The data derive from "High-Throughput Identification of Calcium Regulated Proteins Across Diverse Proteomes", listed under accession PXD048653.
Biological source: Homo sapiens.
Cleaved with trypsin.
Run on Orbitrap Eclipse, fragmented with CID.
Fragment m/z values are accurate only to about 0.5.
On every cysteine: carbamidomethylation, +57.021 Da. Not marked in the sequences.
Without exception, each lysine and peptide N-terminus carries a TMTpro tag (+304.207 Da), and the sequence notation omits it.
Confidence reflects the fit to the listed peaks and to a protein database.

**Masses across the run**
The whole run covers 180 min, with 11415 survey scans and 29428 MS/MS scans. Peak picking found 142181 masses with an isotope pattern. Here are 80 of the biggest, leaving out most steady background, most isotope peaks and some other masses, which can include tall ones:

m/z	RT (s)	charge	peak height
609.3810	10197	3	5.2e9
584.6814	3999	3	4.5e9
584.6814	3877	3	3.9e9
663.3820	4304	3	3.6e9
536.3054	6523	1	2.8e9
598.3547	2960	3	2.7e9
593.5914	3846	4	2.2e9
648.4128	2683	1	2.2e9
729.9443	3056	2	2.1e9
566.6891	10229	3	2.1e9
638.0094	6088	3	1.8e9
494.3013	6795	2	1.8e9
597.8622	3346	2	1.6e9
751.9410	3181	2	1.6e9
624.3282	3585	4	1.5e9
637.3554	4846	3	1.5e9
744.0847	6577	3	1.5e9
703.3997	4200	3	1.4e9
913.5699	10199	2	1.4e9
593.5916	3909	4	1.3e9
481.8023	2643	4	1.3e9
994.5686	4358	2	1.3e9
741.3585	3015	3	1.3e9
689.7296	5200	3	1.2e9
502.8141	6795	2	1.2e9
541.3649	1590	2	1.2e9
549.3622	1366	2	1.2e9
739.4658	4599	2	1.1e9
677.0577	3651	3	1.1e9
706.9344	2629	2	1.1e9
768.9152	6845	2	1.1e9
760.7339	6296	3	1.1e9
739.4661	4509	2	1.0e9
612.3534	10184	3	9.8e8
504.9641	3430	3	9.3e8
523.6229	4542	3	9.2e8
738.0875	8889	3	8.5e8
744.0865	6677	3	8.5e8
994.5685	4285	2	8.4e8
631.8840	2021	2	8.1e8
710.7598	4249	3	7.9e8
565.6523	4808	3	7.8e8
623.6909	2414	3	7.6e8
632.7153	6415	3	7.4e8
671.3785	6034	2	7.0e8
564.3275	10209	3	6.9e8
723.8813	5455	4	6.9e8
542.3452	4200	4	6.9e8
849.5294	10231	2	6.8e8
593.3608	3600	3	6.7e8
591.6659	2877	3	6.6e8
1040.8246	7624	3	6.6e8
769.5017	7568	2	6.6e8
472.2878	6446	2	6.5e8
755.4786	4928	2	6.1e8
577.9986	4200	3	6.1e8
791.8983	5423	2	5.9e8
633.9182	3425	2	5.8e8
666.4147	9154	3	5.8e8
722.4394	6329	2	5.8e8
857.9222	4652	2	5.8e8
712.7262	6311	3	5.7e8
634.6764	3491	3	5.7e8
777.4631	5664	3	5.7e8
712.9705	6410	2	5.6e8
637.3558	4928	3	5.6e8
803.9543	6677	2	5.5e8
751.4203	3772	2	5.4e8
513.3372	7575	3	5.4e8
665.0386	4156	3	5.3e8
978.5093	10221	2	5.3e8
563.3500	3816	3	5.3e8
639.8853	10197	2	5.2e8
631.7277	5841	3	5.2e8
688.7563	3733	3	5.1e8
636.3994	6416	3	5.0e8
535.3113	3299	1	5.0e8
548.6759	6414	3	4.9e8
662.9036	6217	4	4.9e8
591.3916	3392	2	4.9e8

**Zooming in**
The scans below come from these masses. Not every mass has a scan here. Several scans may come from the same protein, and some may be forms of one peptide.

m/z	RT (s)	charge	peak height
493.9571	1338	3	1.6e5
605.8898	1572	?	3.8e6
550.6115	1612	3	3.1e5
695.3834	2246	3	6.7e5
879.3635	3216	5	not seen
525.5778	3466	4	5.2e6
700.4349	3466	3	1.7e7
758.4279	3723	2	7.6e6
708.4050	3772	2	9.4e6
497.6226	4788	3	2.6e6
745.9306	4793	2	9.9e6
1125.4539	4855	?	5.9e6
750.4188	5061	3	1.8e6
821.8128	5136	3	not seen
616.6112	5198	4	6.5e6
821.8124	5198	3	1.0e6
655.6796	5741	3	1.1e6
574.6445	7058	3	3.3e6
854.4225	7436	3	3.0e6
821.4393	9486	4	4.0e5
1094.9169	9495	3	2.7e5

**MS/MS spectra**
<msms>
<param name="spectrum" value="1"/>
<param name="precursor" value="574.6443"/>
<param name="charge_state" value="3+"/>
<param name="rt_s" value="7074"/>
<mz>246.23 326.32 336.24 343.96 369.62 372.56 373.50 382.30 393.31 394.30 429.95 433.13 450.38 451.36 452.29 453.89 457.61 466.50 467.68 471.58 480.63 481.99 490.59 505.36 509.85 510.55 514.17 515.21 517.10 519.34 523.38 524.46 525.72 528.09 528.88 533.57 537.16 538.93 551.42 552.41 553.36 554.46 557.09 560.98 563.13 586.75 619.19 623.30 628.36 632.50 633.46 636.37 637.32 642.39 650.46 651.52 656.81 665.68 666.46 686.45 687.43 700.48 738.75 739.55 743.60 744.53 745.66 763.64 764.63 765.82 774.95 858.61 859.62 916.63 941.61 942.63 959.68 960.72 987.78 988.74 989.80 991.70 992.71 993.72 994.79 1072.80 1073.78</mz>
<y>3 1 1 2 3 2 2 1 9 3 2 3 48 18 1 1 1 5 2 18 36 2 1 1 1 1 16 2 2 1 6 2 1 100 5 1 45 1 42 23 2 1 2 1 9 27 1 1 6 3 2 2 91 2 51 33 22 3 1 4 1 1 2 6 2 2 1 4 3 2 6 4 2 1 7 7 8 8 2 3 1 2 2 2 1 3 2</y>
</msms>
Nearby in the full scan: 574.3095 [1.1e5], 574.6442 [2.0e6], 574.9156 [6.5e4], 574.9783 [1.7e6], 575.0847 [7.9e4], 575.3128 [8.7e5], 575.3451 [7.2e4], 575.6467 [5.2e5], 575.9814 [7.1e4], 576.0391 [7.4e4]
Peak labels: 246.23 is y2, 393.31 is y3, 450.38 is y4, 551.42 is y5, 650.46 is y6, 763.64 is y7, 523.38 is b2, 686.45 is b3, 858.61 is b5, 959.68 is b6, 480.63 is b6++, 1072.80 is b7, 537.16 is b7++, 586.75 is b8++, 637.32 is b9++, 632.50 is y6-H2O, 941.61 is b6-H2O, 471.58 is b6-H2O++, 528.09 is b7-H2O++, 656.81 is b10-H2O++ or b10-NH3++, 394.30 is y3 isotope, 451.36 is y4 isotope, 524.46 is b2 isotope, 687.43 is b3 isotope, 859.62 is b5 isotope, 1073.78 is b7 isotope
Proposed sequence: AFYGDTLVTGFAR (secure, 99%)
From: Methylcrotonoyl-CoA carboxylase beta chain, mitochondrial (MCCC2, Q9HCC0)

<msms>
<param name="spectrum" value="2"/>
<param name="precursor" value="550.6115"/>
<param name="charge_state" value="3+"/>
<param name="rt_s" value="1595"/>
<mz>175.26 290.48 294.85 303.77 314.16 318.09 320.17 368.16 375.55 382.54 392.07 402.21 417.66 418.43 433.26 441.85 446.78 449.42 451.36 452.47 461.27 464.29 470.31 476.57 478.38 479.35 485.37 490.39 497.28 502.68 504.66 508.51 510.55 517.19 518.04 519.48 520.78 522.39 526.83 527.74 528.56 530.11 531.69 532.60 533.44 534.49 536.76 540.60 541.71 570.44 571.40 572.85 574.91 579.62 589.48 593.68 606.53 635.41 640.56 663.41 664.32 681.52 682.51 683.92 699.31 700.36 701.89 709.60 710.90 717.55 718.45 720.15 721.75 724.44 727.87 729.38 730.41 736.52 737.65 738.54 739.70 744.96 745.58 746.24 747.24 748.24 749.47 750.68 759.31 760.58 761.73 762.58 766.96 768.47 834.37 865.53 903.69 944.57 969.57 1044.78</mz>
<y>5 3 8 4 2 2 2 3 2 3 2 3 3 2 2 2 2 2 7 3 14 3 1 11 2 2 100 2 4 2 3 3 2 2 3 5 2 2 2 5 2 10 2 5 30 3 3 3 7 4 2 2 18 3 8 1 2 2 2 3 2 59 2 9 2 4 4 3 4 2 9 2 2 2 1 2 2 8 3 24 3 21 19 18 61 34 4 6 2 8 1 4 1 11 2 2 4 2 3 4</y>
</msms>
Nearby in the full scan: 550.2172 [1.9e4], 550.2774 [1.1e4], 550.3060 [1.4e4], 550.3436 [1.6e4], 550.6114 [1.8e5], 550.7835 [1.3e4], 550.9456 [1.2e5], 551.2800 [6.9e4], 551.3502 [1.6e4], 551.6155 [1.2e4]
Peak labels: 175.26 is y1, 478.38 is y3, 969.57 is y7, 485.37 is y7++, 681.52 is b4, 768.47 is b5, 738.54 is b10++, 718.45 is y5-NH3, 476.57 is y7-H2O++, 663.41 is b4-H2O, 451.36 is a2, 461.27 is y3-NH3 or b2-H2O, 664.32 is b4-H2O isotope, 682.51 is b4 isotope
Proposed sequence: SSSDSFEQFRR (secure, 99%)
From: Bromodomain-containing protein 4 (BRD4, O60885)

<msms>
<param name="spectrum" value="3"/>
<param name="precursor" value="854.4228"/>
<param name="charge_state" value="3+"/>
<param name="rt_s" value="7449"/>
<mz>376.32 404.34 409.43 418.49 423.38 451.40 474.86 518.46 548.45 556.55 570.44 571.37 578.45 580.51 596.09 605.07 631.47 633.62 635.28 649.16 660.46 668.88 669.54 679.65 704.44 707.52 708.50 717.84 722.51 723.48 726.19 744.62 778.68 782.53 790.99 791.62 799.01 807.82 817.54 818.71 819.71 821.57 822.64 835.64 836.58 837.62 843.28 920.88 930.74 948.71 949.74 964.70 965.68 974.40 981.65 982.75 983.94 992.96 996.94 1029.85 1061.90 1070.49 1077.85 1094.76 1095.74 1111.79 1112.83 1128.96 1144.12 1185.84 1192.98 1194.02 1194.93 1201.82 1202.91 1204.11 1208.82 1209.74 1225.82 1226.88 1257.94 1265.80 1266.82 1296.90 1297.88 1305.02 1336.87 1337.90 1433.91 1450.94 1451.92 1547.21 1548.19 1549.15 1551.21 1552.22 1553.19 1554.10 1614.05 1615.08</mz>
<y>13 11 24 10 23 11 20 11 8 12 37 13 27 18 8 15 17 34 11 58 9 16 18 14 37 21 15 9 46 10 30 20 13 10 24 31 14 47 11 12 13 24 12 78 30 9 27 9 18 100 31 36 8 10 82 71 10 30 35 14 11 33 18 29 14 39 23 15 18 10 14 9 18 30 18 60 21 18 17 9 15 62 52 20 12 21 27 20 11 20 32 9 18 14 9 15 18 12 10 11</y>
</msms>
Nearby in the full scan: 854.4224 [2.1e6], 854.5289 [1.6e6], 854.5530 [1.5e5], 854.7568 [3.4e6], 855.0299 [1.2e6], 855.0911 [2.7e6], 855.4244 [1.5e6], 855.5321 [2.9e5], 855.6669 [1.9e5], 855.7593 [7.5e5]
Peak labels: 423.38 is y3, 570.44 is y4, 707.52 is y5, 821.57 is y6, 981.65 is y7, 1094.76 is y8, 605.07 is y9++, 1265.80 is y10, 633.62 is y10++, 726.19 is y12++, 807.82 is y13++, 920.88 is y15++, 992.96 is y17++, 578.45 is b3, 722.51 is b5, 835.64 is b6, 948.71 is b7, 1111.79 is b8, 1225.82 is b9, 1296.90 is b10, 649.16 is b10++, 790.99 is b13++, 996.94 is b16++, 1070.49 is b17++, 596.09 is y9-H2O++, 1208.82 is y9 or b9-NH3, 1336.87 is y11 or b11-NH3, 571.37 is y4 isotope, 723.48 is b5 isotope, 822.64 is y6 isotope, 836.58 is b6 isotope, 949.74 is b7 isotope, 1095.74 is y8 isotope, 1112.83 is b8 isotope, 1226.88 is b9 isotope, 1266.82 is y10 isotope, 1297.88 is b10 isotope
Proposed sequence: ASDGSLLYNAGNICNHFFTR (secure, 99%)
From: UDP-N-acetylhexosamine pyrophosphorylase-like protein 1 (UAP1L1, Q3KQV9)

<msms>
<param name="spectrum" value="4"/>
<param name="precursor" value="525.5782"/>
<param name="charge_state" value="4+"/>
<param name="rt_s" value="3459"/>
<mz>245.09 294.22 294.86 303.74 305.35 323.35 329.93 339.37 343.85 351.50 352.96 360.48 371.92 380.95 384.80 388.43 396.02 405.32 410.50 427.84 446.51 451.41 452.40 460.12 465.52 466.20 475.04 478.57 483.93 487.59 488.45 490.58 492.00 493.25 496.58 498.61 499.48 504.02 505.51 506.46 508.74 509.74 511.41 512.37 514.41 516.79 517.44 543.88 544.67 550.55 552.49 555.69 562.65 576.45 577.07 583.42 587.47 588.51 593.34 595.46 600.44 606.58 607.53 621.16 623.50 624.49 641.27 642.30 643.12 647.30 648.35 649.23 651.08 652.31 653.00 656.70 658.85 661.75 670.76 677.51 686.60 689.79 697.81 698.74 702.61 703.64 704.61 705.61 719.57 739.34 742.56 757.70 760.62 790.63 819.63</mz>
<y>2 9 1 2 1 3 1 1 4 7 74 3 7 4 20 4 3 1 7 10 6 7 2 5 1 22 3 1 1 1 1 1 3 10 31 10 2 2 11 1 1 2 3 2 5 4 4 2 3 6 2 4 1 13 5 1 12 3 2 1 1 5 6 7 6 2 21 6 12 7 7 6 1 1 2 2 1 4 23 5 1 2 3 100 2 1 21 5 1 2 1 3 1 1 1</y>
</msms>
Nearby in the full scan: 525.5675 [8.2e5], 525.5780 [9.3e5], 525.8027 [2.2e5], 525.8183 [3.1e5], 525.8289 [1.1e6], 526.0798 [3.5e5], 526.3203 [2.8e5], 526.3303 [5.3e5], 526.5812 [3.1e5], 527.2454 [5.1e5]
Peak labels: 607.53 is y3, 704.61 is y4, 352.96 is y4++, 505.51 is b2, 576.45 is b5++, 641.27 is b6++, 698.74 is b7++, 506.46 is b2 isotope, 705.61 is y4 isotope
Proposed sequence: TVTLKEDPGKV (secure, 99%)
From: Glutamine--tRNA ligase (QARS1, P47897)

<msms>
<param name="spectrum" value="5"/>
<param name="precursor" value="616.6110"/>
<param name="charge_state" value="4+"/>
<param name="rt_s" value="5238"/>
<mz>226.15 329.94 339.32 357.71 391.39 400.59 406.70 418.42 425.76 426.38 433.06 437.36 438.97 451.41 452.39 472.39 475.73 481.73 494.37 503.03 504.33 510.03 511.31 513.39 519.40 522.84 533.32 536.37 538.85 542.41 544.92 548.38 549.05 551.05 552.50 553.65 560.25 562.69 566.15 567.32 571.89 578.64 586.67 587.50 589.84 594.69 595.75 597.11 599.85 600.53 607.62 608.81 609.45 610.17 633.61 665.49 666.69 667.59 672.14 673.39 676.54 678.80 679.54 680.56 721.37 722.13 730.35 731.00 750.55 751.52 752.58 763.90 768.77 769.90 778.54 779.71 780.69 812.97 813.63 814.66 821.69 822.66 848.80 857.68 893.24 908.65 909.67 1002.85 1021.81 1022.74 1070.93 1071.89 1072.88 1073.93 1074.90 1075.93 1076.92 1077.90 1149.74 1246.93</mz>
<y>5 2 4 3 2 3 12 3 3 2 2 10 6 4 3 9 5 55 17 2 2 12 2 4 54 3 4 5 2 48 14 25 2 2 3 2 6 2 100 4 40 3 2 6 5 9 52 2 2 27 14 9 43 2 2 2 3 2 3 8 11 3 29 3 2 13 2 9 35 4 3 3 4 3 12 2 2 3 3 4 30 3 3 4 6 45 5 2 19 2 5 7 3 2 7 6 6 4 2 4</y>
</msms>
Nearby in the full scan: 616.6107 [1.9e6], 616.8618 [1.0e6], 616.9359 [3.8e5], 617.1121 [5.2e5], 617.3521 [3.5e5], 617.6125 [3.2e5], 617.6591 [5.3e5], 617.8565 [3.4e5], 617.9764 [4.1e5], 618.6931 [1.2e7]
Peak labels: 437.36 is y3, 679.54 is y5, 750.55 is y6, 821.69 is y7, 908.65 is y8, 1021.81 is y9, 1149.74 is y10, 1246.93 is y11, 494.37 is b3++, 544.92 is b4++, 609.45 is b5++, 722.13 is b7++, 778.54 is b8++, 519.40 is b8+++, 857.68 is b10++, 893.24 is b11++, 595.75 is b11+++, 676.54 is b13+++, 548.38 is y4-H2O, 1070.93 is b4-H2O, 600.53 is b5-H2O++, 680.56 is y5 isotope, 751.52 is y6 isotope, 909.67 is y8 isotope, 1022.74 is y9 isotope
Proposed sequence: KIHTEPQLSAALEYVR (secure, 99%)
From: Glutamine--tRNA ligase (QARS1, P47897)

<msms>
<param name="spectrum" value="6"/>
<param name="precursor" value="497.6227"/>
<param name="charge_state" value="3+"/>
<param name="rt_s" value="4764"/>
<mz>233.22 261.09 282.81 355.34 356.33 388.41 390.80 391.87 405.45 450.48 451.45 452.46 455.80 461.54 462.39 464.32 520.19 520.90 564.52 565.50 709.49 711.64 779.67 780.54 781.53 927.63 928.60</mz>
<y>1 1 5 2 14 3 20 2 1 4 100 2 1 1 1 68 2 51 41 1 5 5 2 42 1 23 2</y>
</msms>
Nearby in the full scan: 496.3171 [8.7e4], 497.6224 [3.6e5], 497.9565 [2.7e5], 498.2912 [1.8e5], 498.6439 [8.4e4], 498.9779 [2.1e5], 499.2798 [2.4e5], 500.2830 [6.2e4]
Peak labels: 451.45 is y1, 564.52 is y2, 282.81 is y2++, 711.64 is y3, 356.33 is y3++, 709.49 is b4, 780.54 is b5, 390.80 is b5++, 927.63 is b6, 464.32 is b6++, 520.90 is b7++, 452.46 is y1 isotope, 565.50 is y2 isotope, 781.53 is b5 isotope, 928.60 is b6 isotope
Proposed sequence: GTDMAFLK (probable, 90%); or QMESFLK (outside chance, 5%)

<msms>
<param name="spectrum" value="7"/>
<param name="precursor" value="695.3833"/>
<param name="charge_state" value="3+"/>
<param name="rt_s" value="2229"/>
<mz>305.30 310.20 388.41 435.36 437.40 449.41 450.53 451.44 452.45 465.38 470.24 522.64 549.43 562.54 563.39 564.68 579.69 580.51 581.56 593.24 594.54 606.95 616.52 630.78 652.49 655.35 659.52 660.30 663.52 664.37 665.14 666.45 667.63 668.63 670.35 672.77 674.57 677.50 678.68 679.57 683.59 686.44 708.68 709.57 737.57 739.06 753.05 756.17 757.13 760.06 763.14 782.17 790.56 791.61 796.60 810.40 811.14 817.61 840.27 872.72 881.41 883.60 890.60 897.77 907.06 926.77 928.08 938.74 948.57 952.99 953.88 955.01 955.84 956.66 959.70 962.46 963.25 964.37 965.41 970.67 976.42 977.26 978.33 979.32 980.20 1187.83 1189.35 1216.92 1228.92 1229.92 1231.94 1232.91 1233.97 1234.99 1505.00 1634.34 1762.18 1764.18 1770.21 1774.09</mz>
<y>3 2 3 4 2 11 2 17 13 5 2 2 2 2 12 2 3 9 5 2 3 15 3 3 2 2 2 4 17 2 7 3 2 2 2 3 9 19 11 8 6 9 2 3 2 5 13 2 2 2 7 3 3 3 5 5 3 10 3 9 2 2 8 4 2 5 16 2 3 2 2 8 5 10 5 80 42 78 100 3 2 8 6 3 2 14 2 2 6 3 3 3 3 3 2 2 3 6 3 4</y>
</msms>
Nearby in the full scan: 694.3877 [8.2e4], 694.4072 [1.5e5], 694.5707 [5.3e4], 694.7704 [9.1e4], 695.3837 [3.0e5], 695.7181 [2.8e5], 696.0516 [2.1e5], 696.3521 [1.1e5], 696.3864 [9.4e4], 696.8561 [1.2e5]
Peak labels: 451.44 is y1, 580.51 is y2, 709.57 is y3, 872.72 is y4, 959.70 is y5, 1187.83 is y7, 594.54 is y7++, 465.38 is b1, 897.77 is b2, 449.41 is b2++, 606.95 is b5++, 1505.00 is b7, 753.05 is b7++, 817.61 is b8++, 562.54 is y2-H2O, 563.39 is b4++ or y2-NH3
Proposed sequence: CKPMSYEEK (secure, 99%)
From: Bromodomain-containing protein 4 (BRD4, O60885)

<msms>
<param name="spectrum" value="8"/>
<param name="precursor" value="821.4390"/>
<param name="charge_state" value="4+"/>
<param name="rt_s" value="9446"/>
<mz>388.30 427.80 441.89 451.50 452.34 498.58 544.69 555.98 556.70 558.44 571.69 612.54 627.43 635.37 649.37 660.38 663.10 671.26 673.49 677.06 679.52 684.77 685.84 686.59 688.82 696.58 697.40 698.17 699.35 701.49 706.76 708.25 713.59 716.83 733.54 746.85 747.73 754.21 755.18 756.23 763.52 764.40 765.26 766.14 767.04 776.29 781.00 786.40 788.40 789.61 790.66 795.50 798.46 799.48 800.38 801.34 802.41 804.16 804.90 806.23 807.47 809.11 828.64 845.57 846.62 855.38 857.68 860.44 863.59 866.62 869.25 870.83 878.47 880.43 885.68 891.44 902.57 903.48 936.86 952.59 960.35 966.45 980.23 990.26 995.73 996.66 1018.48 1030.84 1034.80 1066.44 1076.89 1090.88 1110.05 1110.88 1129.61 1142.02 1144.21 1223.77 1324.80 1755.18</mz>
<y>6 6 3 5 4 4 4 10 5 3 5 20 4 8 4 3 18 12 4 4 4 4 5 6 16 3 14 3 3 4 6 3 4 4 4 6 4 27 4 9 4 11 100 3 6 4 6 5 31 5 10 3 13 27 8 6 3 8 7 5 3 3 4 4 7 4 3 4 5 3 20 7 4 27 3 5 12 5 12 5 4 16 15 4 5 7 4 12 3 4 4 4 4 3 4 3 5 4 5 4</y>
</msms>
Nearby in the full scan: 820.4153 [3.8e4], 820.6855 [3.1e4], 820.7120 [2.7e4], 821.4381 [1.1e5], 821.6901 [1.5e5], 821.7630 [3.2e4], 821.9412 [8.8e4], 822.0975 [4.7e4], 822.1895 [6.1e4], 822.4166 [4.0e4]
Peak labels: 388.30 is y4, 845.57 is y9, 902.57 is y10, 765.26 is y13++, 880.43 is y15++, 936.86 is y16++, 980.23 is y17++, 1030.84 is y18++, 1144.21 is y21++, 996.66 is b6, 555.98 is b8++, 1223.77 is b9, 612.54 is b9++, 1324.80 is b10, 663.10 is b10++, 869.25 is b14-H2O++, 671.26 is a3, 966.45 is b16-H2O++ or b16-NH3++, 903.48 is y10 isotope
Proposed sequence: FSCEPAGGLTSLTEPPKGPGFGVQAGL (secure, 99%)
From: NADH dehydrogenase [ubiquinone] flavoprotein 2, mitochondrial (NDUFV2, P19404)

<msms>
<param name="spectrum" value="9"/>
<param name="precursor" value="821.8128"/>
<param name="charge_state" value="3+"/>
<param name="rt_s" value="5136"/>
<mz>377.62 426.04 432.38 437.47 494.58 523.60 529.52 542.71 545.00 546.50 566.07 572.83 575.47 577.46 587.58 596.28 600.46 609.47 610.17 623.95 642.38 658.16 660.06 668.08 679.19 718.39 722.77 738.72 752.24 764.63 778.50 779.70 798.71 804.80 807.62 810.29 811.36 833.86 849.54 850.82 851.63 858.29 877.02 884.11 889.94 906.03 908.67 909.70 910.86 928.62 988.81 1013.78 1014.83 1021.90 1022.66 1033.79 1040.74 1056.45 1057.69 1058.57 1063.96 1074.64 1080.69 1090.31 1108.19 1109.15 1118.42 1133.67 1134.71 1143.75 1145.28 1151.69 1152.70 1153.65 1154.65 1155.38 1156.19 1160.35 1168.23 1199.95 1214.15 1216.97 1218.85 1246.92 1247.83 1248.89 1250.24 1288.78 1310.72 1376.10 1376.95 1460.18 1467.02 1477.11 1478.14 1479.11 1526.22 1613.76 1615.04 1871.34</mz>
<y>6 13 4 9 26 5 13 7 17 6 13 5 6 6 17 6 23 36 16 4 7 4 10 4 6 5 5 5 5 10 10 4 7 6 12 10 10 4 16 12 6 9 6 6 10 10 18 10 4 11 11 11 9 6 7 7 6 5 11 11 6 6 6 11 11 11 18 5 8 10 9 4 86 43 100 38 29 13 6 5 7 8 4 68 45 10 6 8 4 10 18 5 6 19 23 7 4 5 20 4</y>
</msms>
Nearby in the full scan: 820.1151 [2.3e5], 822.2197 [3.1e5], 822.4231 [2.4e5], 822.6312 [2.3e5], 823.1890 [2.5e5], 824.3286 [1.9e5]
The same neutral mass as scan 5, at another charge, but 2 min earlier. Recurring here: scan 5's b3++, b4++, b5++, b8++, y3, y8, y9 and y11.
Peak labels: 437.47 is y3, 908.67 is y8, 1021.90 is y9, 575.47 is y10++, 1246.92 is y11, 623.95 is y11++, 1376.10 is y12, 1477.11 is y13, 807.62 is y14++, 850.82 is b2, 426.04 is b2++, 494.58 is b3++, 545.00 is b4++, 609.47 is b5++, 658.16 is b6++, 778.50 is b8++, 1145.28 is b15++, 1199.95 is b5-H2O, 851.63 is b2 isotope, 909.70 is y8 isotope, 1247.83 is y11 isotope
Proposed sequence: KIHTEPQLSAALEYVR (secure, 99%)
From: Glutamine--tRNA ligase (QARS1, P47897)

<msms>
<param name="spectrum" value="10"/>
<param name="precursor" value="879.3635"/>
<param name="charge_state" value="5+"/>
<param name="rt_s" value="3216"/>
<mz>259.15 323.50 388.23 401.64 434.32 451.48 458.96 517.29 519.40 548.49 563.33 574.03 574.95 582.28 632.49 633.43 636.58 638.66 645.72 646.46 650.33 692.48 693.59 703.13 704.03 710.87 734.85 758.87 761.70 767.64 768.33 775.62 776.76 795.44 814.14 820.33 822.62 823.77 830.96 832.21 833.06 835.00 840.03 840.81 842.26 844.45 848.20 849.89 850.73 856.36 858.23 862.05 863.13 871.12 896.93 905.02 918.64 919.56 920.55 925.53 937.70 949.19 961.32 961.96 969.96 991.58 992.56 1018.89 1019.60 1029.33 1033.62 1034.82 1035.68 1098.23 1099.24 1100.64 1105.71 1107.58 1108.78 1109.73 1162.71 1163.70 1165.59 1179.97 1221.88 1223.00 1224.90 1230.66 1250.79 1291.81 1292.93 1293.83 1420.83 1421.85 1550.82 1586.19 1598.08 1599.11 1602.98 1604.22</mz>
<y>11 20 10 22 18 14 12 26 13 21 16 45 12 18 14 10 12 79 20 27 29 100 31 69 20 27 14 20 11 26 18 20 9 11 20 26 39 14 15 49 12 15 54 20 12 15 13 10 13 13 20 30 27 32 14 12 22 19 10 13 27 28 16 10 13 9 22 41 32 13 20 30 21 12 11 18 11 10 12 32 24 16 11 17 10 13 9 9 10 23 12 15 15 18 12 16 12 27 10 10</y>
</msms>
Peak labels: 451.48 is y1, 548.49 is y2, 458.96 is y5++, 574.03 is y7++, 638.66 is y8++, 703.13 is y9++, 832.21 is y11++, 1018.89 is y14++, 1293.83 is y18++, 1034.82 is y22+++, 563.33 is b2, 692.48 is b3, 840.03 is b11++, 1098.23 is b15++, 434.32 is b1 or y1-NH3, 1033.62 is b6 or b14++, 693.59 is b3 isotope
Proposed sequence: EEEPEDEEEEEEEEEYDEEEEEEDDDRPPK (secure, 99%)
From: Transcription elongation factor SPT5 (SUPT5H, O00267)

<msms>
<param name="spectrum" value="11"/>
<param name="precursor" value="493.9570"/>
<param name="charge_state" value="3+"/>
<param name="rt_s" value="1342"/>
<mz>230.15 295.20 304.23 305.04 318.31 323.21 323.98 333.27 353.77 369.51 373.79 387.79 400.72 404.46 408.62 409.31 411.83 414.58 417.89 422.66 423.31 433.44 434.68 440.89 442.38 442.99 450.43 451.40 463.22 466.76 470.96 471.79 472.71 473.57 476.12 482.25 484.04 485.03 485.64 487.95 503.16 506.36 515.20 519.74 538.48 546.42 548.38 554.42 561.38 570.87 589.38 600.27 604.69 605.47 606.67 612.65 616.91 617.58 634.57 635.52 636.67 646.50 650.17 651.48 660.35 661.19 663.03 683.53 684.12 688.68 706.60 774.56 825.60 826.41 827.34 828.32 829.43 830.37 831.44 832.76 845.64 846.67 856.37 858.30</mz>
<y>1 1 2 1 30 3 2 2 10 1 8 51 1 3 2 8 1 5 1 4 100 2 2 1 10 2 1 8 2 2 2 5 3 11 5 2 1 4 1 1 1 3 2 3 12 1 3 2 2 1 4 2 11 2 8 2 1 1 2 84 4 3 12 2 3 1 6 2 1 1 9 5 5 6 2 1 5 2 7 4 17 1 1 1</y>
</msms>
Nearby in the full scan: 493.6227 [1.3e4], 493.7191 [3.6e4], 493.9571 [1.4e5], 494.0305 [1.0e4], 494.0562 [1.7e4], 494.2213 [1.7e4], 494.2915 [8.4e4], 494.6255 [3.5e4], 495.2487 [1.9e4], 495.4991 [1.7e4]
Peak labels: 451.40 is y1, 538.48 is y2, 635.52 is y3, 318.31 is y3++, 706.60 is y4, 353.77 is y4++, 442.38 is b1, 589.38 is b2, 646.50 is b3, 774.56 is b4, 387.79 is b4++, 845.64 is b5, 423.31 is b5++, 433.44 is y1-H2O, 636.67 is y3 isotope, 846.67 is b5 isotope
Proposed sequence: HFGQAPSK (secure, 99%)
From: Regulation of nuclear pre-mRNA domain-containing protein 2 (RPRD2, Q5VT52)

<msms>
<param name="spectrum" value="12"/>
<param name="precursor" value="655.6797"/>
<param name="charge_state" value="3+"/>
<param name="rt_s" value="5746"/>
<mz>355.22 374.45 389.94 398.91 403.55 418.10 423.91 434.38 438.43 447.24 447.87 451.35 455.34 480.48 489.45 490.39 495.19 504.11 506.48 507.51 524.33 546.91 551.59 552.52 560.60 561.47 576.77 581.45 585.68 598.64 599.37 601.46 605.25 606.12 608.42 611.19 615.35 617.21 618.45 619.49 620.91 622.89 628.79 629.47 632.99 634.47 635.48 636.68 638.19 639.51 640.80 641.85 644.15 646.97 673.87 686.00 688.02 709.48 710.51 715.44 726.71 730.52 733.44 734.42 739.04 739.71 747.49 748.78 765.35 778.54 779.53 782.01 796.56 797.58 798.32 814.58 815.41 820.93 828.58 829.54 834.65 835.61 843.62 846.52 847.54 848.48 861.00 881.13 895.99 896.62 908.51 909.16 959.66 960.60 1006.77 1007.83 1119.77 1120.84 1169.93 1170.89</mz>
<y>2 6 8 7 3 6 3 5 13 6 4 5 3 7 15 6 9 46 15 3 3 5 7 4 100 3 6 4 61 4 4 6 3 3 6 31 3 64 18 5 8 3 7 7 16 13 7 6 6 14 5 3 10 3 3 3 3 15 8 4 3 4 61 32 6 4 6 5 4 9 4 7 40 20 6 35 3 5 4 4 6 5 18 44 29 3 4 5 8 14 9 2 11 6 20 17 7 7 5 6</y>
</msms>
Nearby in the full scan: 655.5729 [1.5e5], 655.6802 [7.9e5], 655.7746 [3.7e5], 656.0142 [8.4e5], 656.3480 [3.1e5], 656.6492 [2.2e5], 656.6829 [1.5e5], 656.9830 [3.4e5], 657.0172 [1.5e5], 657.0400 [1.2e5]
Peak labels: 374.45 is y3, 489.45 is y4, 618.45 is y5, 733.44 is y6, 846.52 is y7, 959.66 is y8, 585.68 is y10++, 434.38 is b1, 581.45 is b2, 709.48 is b3, 1006.77 is b6, 504.11 is b6++, 1119.77 is b7, 560.60 is b7++, 617.21 is b8++, 715.44 is y6-H2O, 778.54 is b4-H2O, 796.56 is b4 or b11++, 490.39 is y4 isotope, 619.49 is y5 isotope, 710.51 is b3 isotope, 734.42 is y6 isotope, 847.54 is y7 isotope, 960.60 is y8 isotope
Proposed sequence: EFQSPLILDEDQAR (secure, 99%)
From: UDP-N-acetylhexosamine pyrophosphorylase-like protein 1 (UAP1L1, Q3KQV9)

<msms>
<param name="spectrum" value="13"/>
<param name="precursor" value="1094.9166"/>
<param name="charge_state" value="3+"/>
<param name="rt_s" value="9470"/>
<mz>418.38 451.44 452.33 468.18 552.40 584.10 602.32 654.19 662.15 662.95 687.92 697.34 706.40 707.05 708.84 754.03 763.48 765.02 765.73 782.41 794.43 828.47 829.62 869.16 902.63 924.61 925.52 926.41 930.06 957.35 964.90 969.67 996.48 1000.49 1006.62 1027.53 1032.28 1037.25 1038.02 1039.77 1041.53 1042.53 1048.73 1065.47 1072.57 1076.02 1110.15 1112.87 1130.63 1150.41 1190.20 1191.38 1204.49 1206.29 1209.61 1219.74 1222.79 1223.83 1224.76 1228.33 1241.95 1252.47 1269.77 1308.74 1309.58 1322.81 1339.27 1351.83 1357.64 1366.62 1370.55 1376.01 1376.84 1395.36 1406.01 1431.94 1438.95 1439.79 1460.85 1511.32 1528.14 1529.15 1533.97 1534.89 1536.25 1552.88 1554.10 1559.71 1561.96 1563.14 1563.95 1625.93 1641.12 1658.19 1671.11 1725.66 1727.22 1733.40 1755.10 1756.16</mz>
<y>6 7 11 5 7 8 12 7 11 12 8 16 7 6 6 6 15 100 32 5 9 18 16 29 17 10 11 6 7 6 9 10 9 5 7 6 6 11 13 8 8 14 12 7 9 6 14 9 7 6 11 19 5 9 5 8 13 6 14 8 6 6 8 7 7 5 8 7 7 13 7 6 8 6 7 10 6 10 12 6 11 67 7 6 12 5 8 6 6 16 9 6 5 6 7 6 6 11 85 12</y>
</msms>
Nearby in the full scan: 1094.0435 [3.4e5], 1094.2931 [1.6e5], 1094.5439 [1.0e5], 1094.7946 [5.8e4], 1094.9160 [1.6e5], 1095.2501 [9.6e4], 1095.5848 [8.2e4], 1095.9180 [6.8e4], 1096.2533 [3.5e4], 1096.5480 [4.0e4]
Same neutral mass as scan 8, in a different charge state and at about the same time. The peaks in common include scan 8's b6, y10 and y13++.
Peak labels: 902.63 is y10, 1431.94 is y12, 1529.15 is y13, 765.02 is y13++, 1658.19 is y14, 1228.33 is y23++, 452.33 is b1, 828.47 is b4, 925.52 is b5, 996.48 is b6, 1625.93 is b13, 1755.10 is b14, 1191.38 is b17++, 1370.55 is b21++, 869.16 is b14-H2O++, 926.41 is b5 isotope, 1756.16 is b14 isotope
Proposed sequence: FSCEPAGGLTSLTEPPKGPGFGVQAGL (probable, 90%)
From: NADH dehydrogenase [ubiquinone] flavoprotein 2, mitochondrial (NDUFV2, P19404)

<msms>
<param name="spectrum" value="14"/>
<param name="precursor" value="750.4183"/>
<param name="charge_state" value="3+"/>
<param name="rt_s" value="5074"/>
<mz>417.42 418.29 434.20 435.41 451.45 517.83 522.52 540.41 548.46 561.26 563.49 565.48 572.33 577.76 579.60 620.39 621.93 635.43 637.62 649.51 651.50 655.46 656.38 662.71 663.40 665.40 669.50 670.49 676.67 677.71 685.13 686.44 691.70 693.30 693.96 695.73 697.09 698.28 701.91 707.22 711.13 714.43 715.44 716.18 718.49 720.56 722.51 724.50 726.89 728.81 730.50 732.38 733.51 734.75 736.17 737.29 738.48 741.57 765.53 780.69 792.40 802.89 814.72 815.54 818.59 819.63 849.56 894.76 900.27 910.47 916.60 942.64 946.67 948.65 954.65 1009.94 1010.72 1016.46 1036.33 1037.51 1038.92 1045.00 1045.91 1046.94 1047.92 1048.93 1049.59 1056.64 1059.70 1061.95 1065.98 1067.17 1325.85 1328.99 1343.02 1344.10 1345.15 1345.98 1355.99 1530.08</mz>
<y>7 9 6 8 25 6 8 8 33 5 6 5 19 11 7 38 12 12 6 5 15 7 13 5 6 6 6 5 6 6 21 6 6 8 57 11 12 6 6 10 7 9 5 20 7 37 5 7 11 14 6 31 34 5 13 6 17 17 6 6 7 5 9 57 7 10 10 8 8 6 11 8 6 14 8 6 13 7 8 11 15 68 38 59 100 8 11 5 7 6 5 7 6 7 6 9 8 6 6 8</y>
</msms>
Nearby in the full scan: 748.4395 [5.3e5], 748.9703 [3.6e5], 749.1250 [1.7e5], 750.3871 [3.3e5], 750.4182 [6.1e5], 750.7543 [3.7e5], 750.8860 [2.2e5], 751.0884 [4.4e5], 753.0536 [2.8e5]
Peak labels: 451.45 is y1, 522.52 is y2, 720.56 is y4, 819.63 is y5, 948.65 is y6, 548.46 is y7++, 815.54 is y12++, 916.60 is y14++, 620.39 is b3, 577.76 is b8++, 651.50 is b9++, 716.18 is b10++, 765.53 is b11++, 900.27 is b14++, 418.29 is b1 or y8+++
Proposed sequence: LSDGSAYRFEVPTAK (secure, 99%)
From: COMM domain-containing protein 5 (COMMD5, Q9GZQ3)

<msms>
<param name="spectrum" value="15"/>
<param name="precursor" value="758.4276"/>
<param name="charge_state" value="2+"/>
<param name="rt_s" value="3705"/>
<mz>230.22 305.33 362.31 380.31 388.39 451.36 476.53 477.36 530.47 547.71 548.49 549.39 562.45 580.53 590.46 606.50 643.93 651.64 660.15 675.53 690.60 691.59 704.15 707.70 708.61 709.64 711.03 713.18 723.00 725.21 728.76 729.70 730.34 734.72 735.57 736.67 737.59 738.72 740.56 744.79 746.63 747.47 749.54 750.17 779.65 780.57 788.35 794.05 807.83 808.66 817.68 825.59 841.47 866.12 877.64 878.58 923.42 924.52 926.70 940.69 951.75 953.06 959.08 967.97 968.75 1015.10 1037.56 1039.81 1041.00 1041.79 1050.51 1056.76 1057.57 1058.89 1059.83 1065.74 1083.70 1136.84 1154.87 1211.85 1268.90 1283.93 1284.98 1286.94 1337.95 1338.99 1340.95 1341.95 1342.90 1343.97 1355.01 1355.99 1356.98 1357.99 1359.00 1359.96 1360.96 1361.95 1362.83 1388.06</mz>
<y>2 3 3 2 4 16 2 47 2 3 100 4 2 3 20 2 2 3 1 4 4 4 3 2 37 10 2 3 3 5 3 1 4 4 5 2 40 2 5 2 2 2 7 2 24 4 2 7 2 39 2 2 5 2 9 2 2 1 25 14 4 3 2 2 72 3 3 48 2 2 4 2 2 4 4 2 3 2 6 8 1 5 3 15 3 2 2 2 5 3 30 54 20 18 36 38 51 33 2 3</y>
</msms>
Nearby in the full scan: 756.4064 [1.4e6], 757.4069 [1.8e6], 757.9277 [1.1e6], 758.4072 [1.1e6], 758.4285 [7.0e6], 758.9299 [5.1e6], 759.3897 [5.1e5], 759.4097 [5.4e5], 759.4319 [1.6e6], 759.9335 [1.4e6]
Peak labels: 451.36 is y1, 548.49 is y2, 708.61 is y3, 779.65 is y4, 926.70 is y5, 1039.81 is y6, 1154.87 is y7, 362.31 is b1, 477.36 is b2, 590.46 is b3, 737.59 is b4, 808.66 is b5, 968.75 is b6, 1065.74 is b7, 530.47 is y2-H2O, 690.60 is y3-H2O, 691.59 is y3-NH3, 1136.84 is y7-H2O, 562.45 is a3, 940.69 is a6, 549.39 is y2 isotope, 709.64 is y3 isotope, 738.72 is b4 isotope, 780.57 is y4 isotope, 1041.00 is y6 isotope
Proposed sequence: GDLFACPK (secure, 99%)
From: ADP-ribose glycohydrolase OARD1 (OARD1, Q9Y530)

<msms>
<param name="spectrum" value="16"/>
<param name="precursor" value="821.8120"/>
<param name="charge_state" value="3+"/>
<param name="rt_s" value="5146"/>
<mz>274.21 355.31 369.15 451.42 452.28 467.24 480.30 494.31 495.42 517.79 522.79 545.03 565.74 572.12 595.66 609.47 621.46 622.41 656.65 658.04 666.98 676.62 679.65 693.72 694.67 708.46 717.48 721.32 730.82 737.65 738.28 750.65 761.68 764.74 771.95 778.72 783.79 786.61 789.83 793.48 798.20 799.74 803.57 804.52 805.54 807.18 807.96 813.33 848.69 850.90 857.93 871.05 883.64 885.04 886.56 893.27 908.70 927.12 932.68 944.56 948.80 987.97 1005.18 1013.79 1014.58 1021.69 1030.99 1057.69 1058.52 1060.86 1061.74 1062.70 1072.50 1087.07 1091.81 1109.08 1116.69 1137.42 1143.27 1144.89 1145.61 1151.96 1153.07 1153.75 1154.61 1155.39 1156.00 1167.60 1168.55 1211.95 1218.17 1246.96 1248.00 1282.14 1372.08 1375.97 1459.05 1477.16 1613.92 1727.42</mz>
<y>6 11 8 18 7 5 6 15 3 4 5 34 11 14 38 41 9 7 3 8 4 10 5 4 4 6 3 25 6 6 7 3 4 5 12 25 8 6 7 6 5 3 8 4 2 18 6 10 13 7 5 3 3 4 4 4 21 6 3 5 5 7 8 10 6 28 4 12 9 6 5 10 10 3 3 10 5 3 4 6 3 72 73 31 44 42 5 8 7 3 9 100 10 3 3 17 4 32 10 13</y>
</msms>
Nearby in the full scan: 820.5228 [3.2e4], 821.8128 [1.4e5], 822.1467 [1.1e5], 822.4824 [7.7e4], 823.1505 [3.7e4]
Same neutral mass as scan 5, in a different charge state, but 2 min earlier. Shared peaks include scan 5's b8++, b10++, b11++, b13+++, y6, y8, y9 and y11.
Peak labels: 750.65 is y6, 908.70 is y8, 1021.69 is y9, 1246.96 is y11, 1375.97 is y12, 1477.16 is y13, 1613.92 is y14, 737.65 is b1, 850.90 is b2, 987.97 is b3, 545.03 is b4++, 1218.17 is b5, 609.47 is b5++, 778.72 is b8++, 857.93 is b10++, 893.27 is b11++, 676.62 is b13+++, 1145.61 is b15++, 803.57 is y7-H2O, 813.33 is b9-H2O++, 848.69 is b10-H2O++, 804.52 is y7-H2O isotope, 1248.00 is y11 isotope
Proposed sequence: KIHTEPQLSAALEYVR (secure, 99%)
From: Glutamine--tRNA ligase (QARS1, P47897)

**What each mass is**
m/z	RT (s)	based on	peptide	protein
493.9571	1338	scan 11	HFGQAPSK	RPRD2
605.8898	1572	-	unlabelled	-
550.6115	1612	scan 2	SSSDSFEQFRR	BRD4
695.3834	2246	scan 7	CKPMSYEEK	BRD4
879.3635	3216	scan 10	EEEPEDEEEEEEEEEYDEEEEEEDDDRPPK	SUPT5H
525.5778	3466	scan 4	TVTLKEDPGKV	QARS1
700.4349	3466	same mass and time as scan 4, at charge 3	TVTLKEDPGKV	QARS1
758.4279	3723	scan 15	GDLFACPK	OARD1
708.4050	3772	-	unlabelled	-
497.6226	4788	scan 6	GTDMAFLK	-
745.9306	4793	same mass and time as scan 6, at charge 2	GTDMAFLK	-
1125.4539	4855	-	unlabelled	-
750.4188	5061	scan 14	LSDGSAYRFEVPTAK	COMMD5
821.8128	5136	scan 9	KIHTEPQLSAALEYVR	QARS1
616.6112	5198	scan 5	KIHTEPQLSAALEYVR	QARS1
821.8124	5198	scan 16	KIHTEPQLSAALEYVR	QARS1
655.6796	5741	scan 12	EFQSPLILDEDQAR	UAP1L1
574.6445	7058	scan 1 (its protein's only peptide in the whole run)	AFYGDTLVTGFAR	MCCC2 (rests on one peptide)
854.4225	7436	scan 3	ASDGSLLYNAGNICNHFFTR	UAP1L1
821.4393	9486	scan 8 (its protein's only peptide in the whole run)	FSCEPAGGLTSLTEPPKGPGFGVQAGL	NDUFV2 (rests on one peptide)
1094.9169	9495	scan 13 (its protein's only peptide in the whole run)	FSCEPAGGLTSLTEPPKGPGFGVQAGL	NDUFV2 (rests on one peptide)

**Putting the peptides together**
- Scans 2 and 7: 2 peptides of Bromodomain-containing protein 4 (BRD4, O60885). These scans cover residues 607-615 and 1219-1229 of its 1362 residues.
- Scans 3 and 12: 2 peptides of UDP-N-acetylhexosamine pyrophosphorylase-like protein 1 (UAP1L1, Q3KQV9). These scans cover residues 319-338 and 487-500 of its 507 residues.
- Scans 4, 5, 9 and 16: 2 peptides of Glutamine--tRNA ligase (QARS1, P47897). These scans cover residues 80-95 and 765-775 of its 775 residues.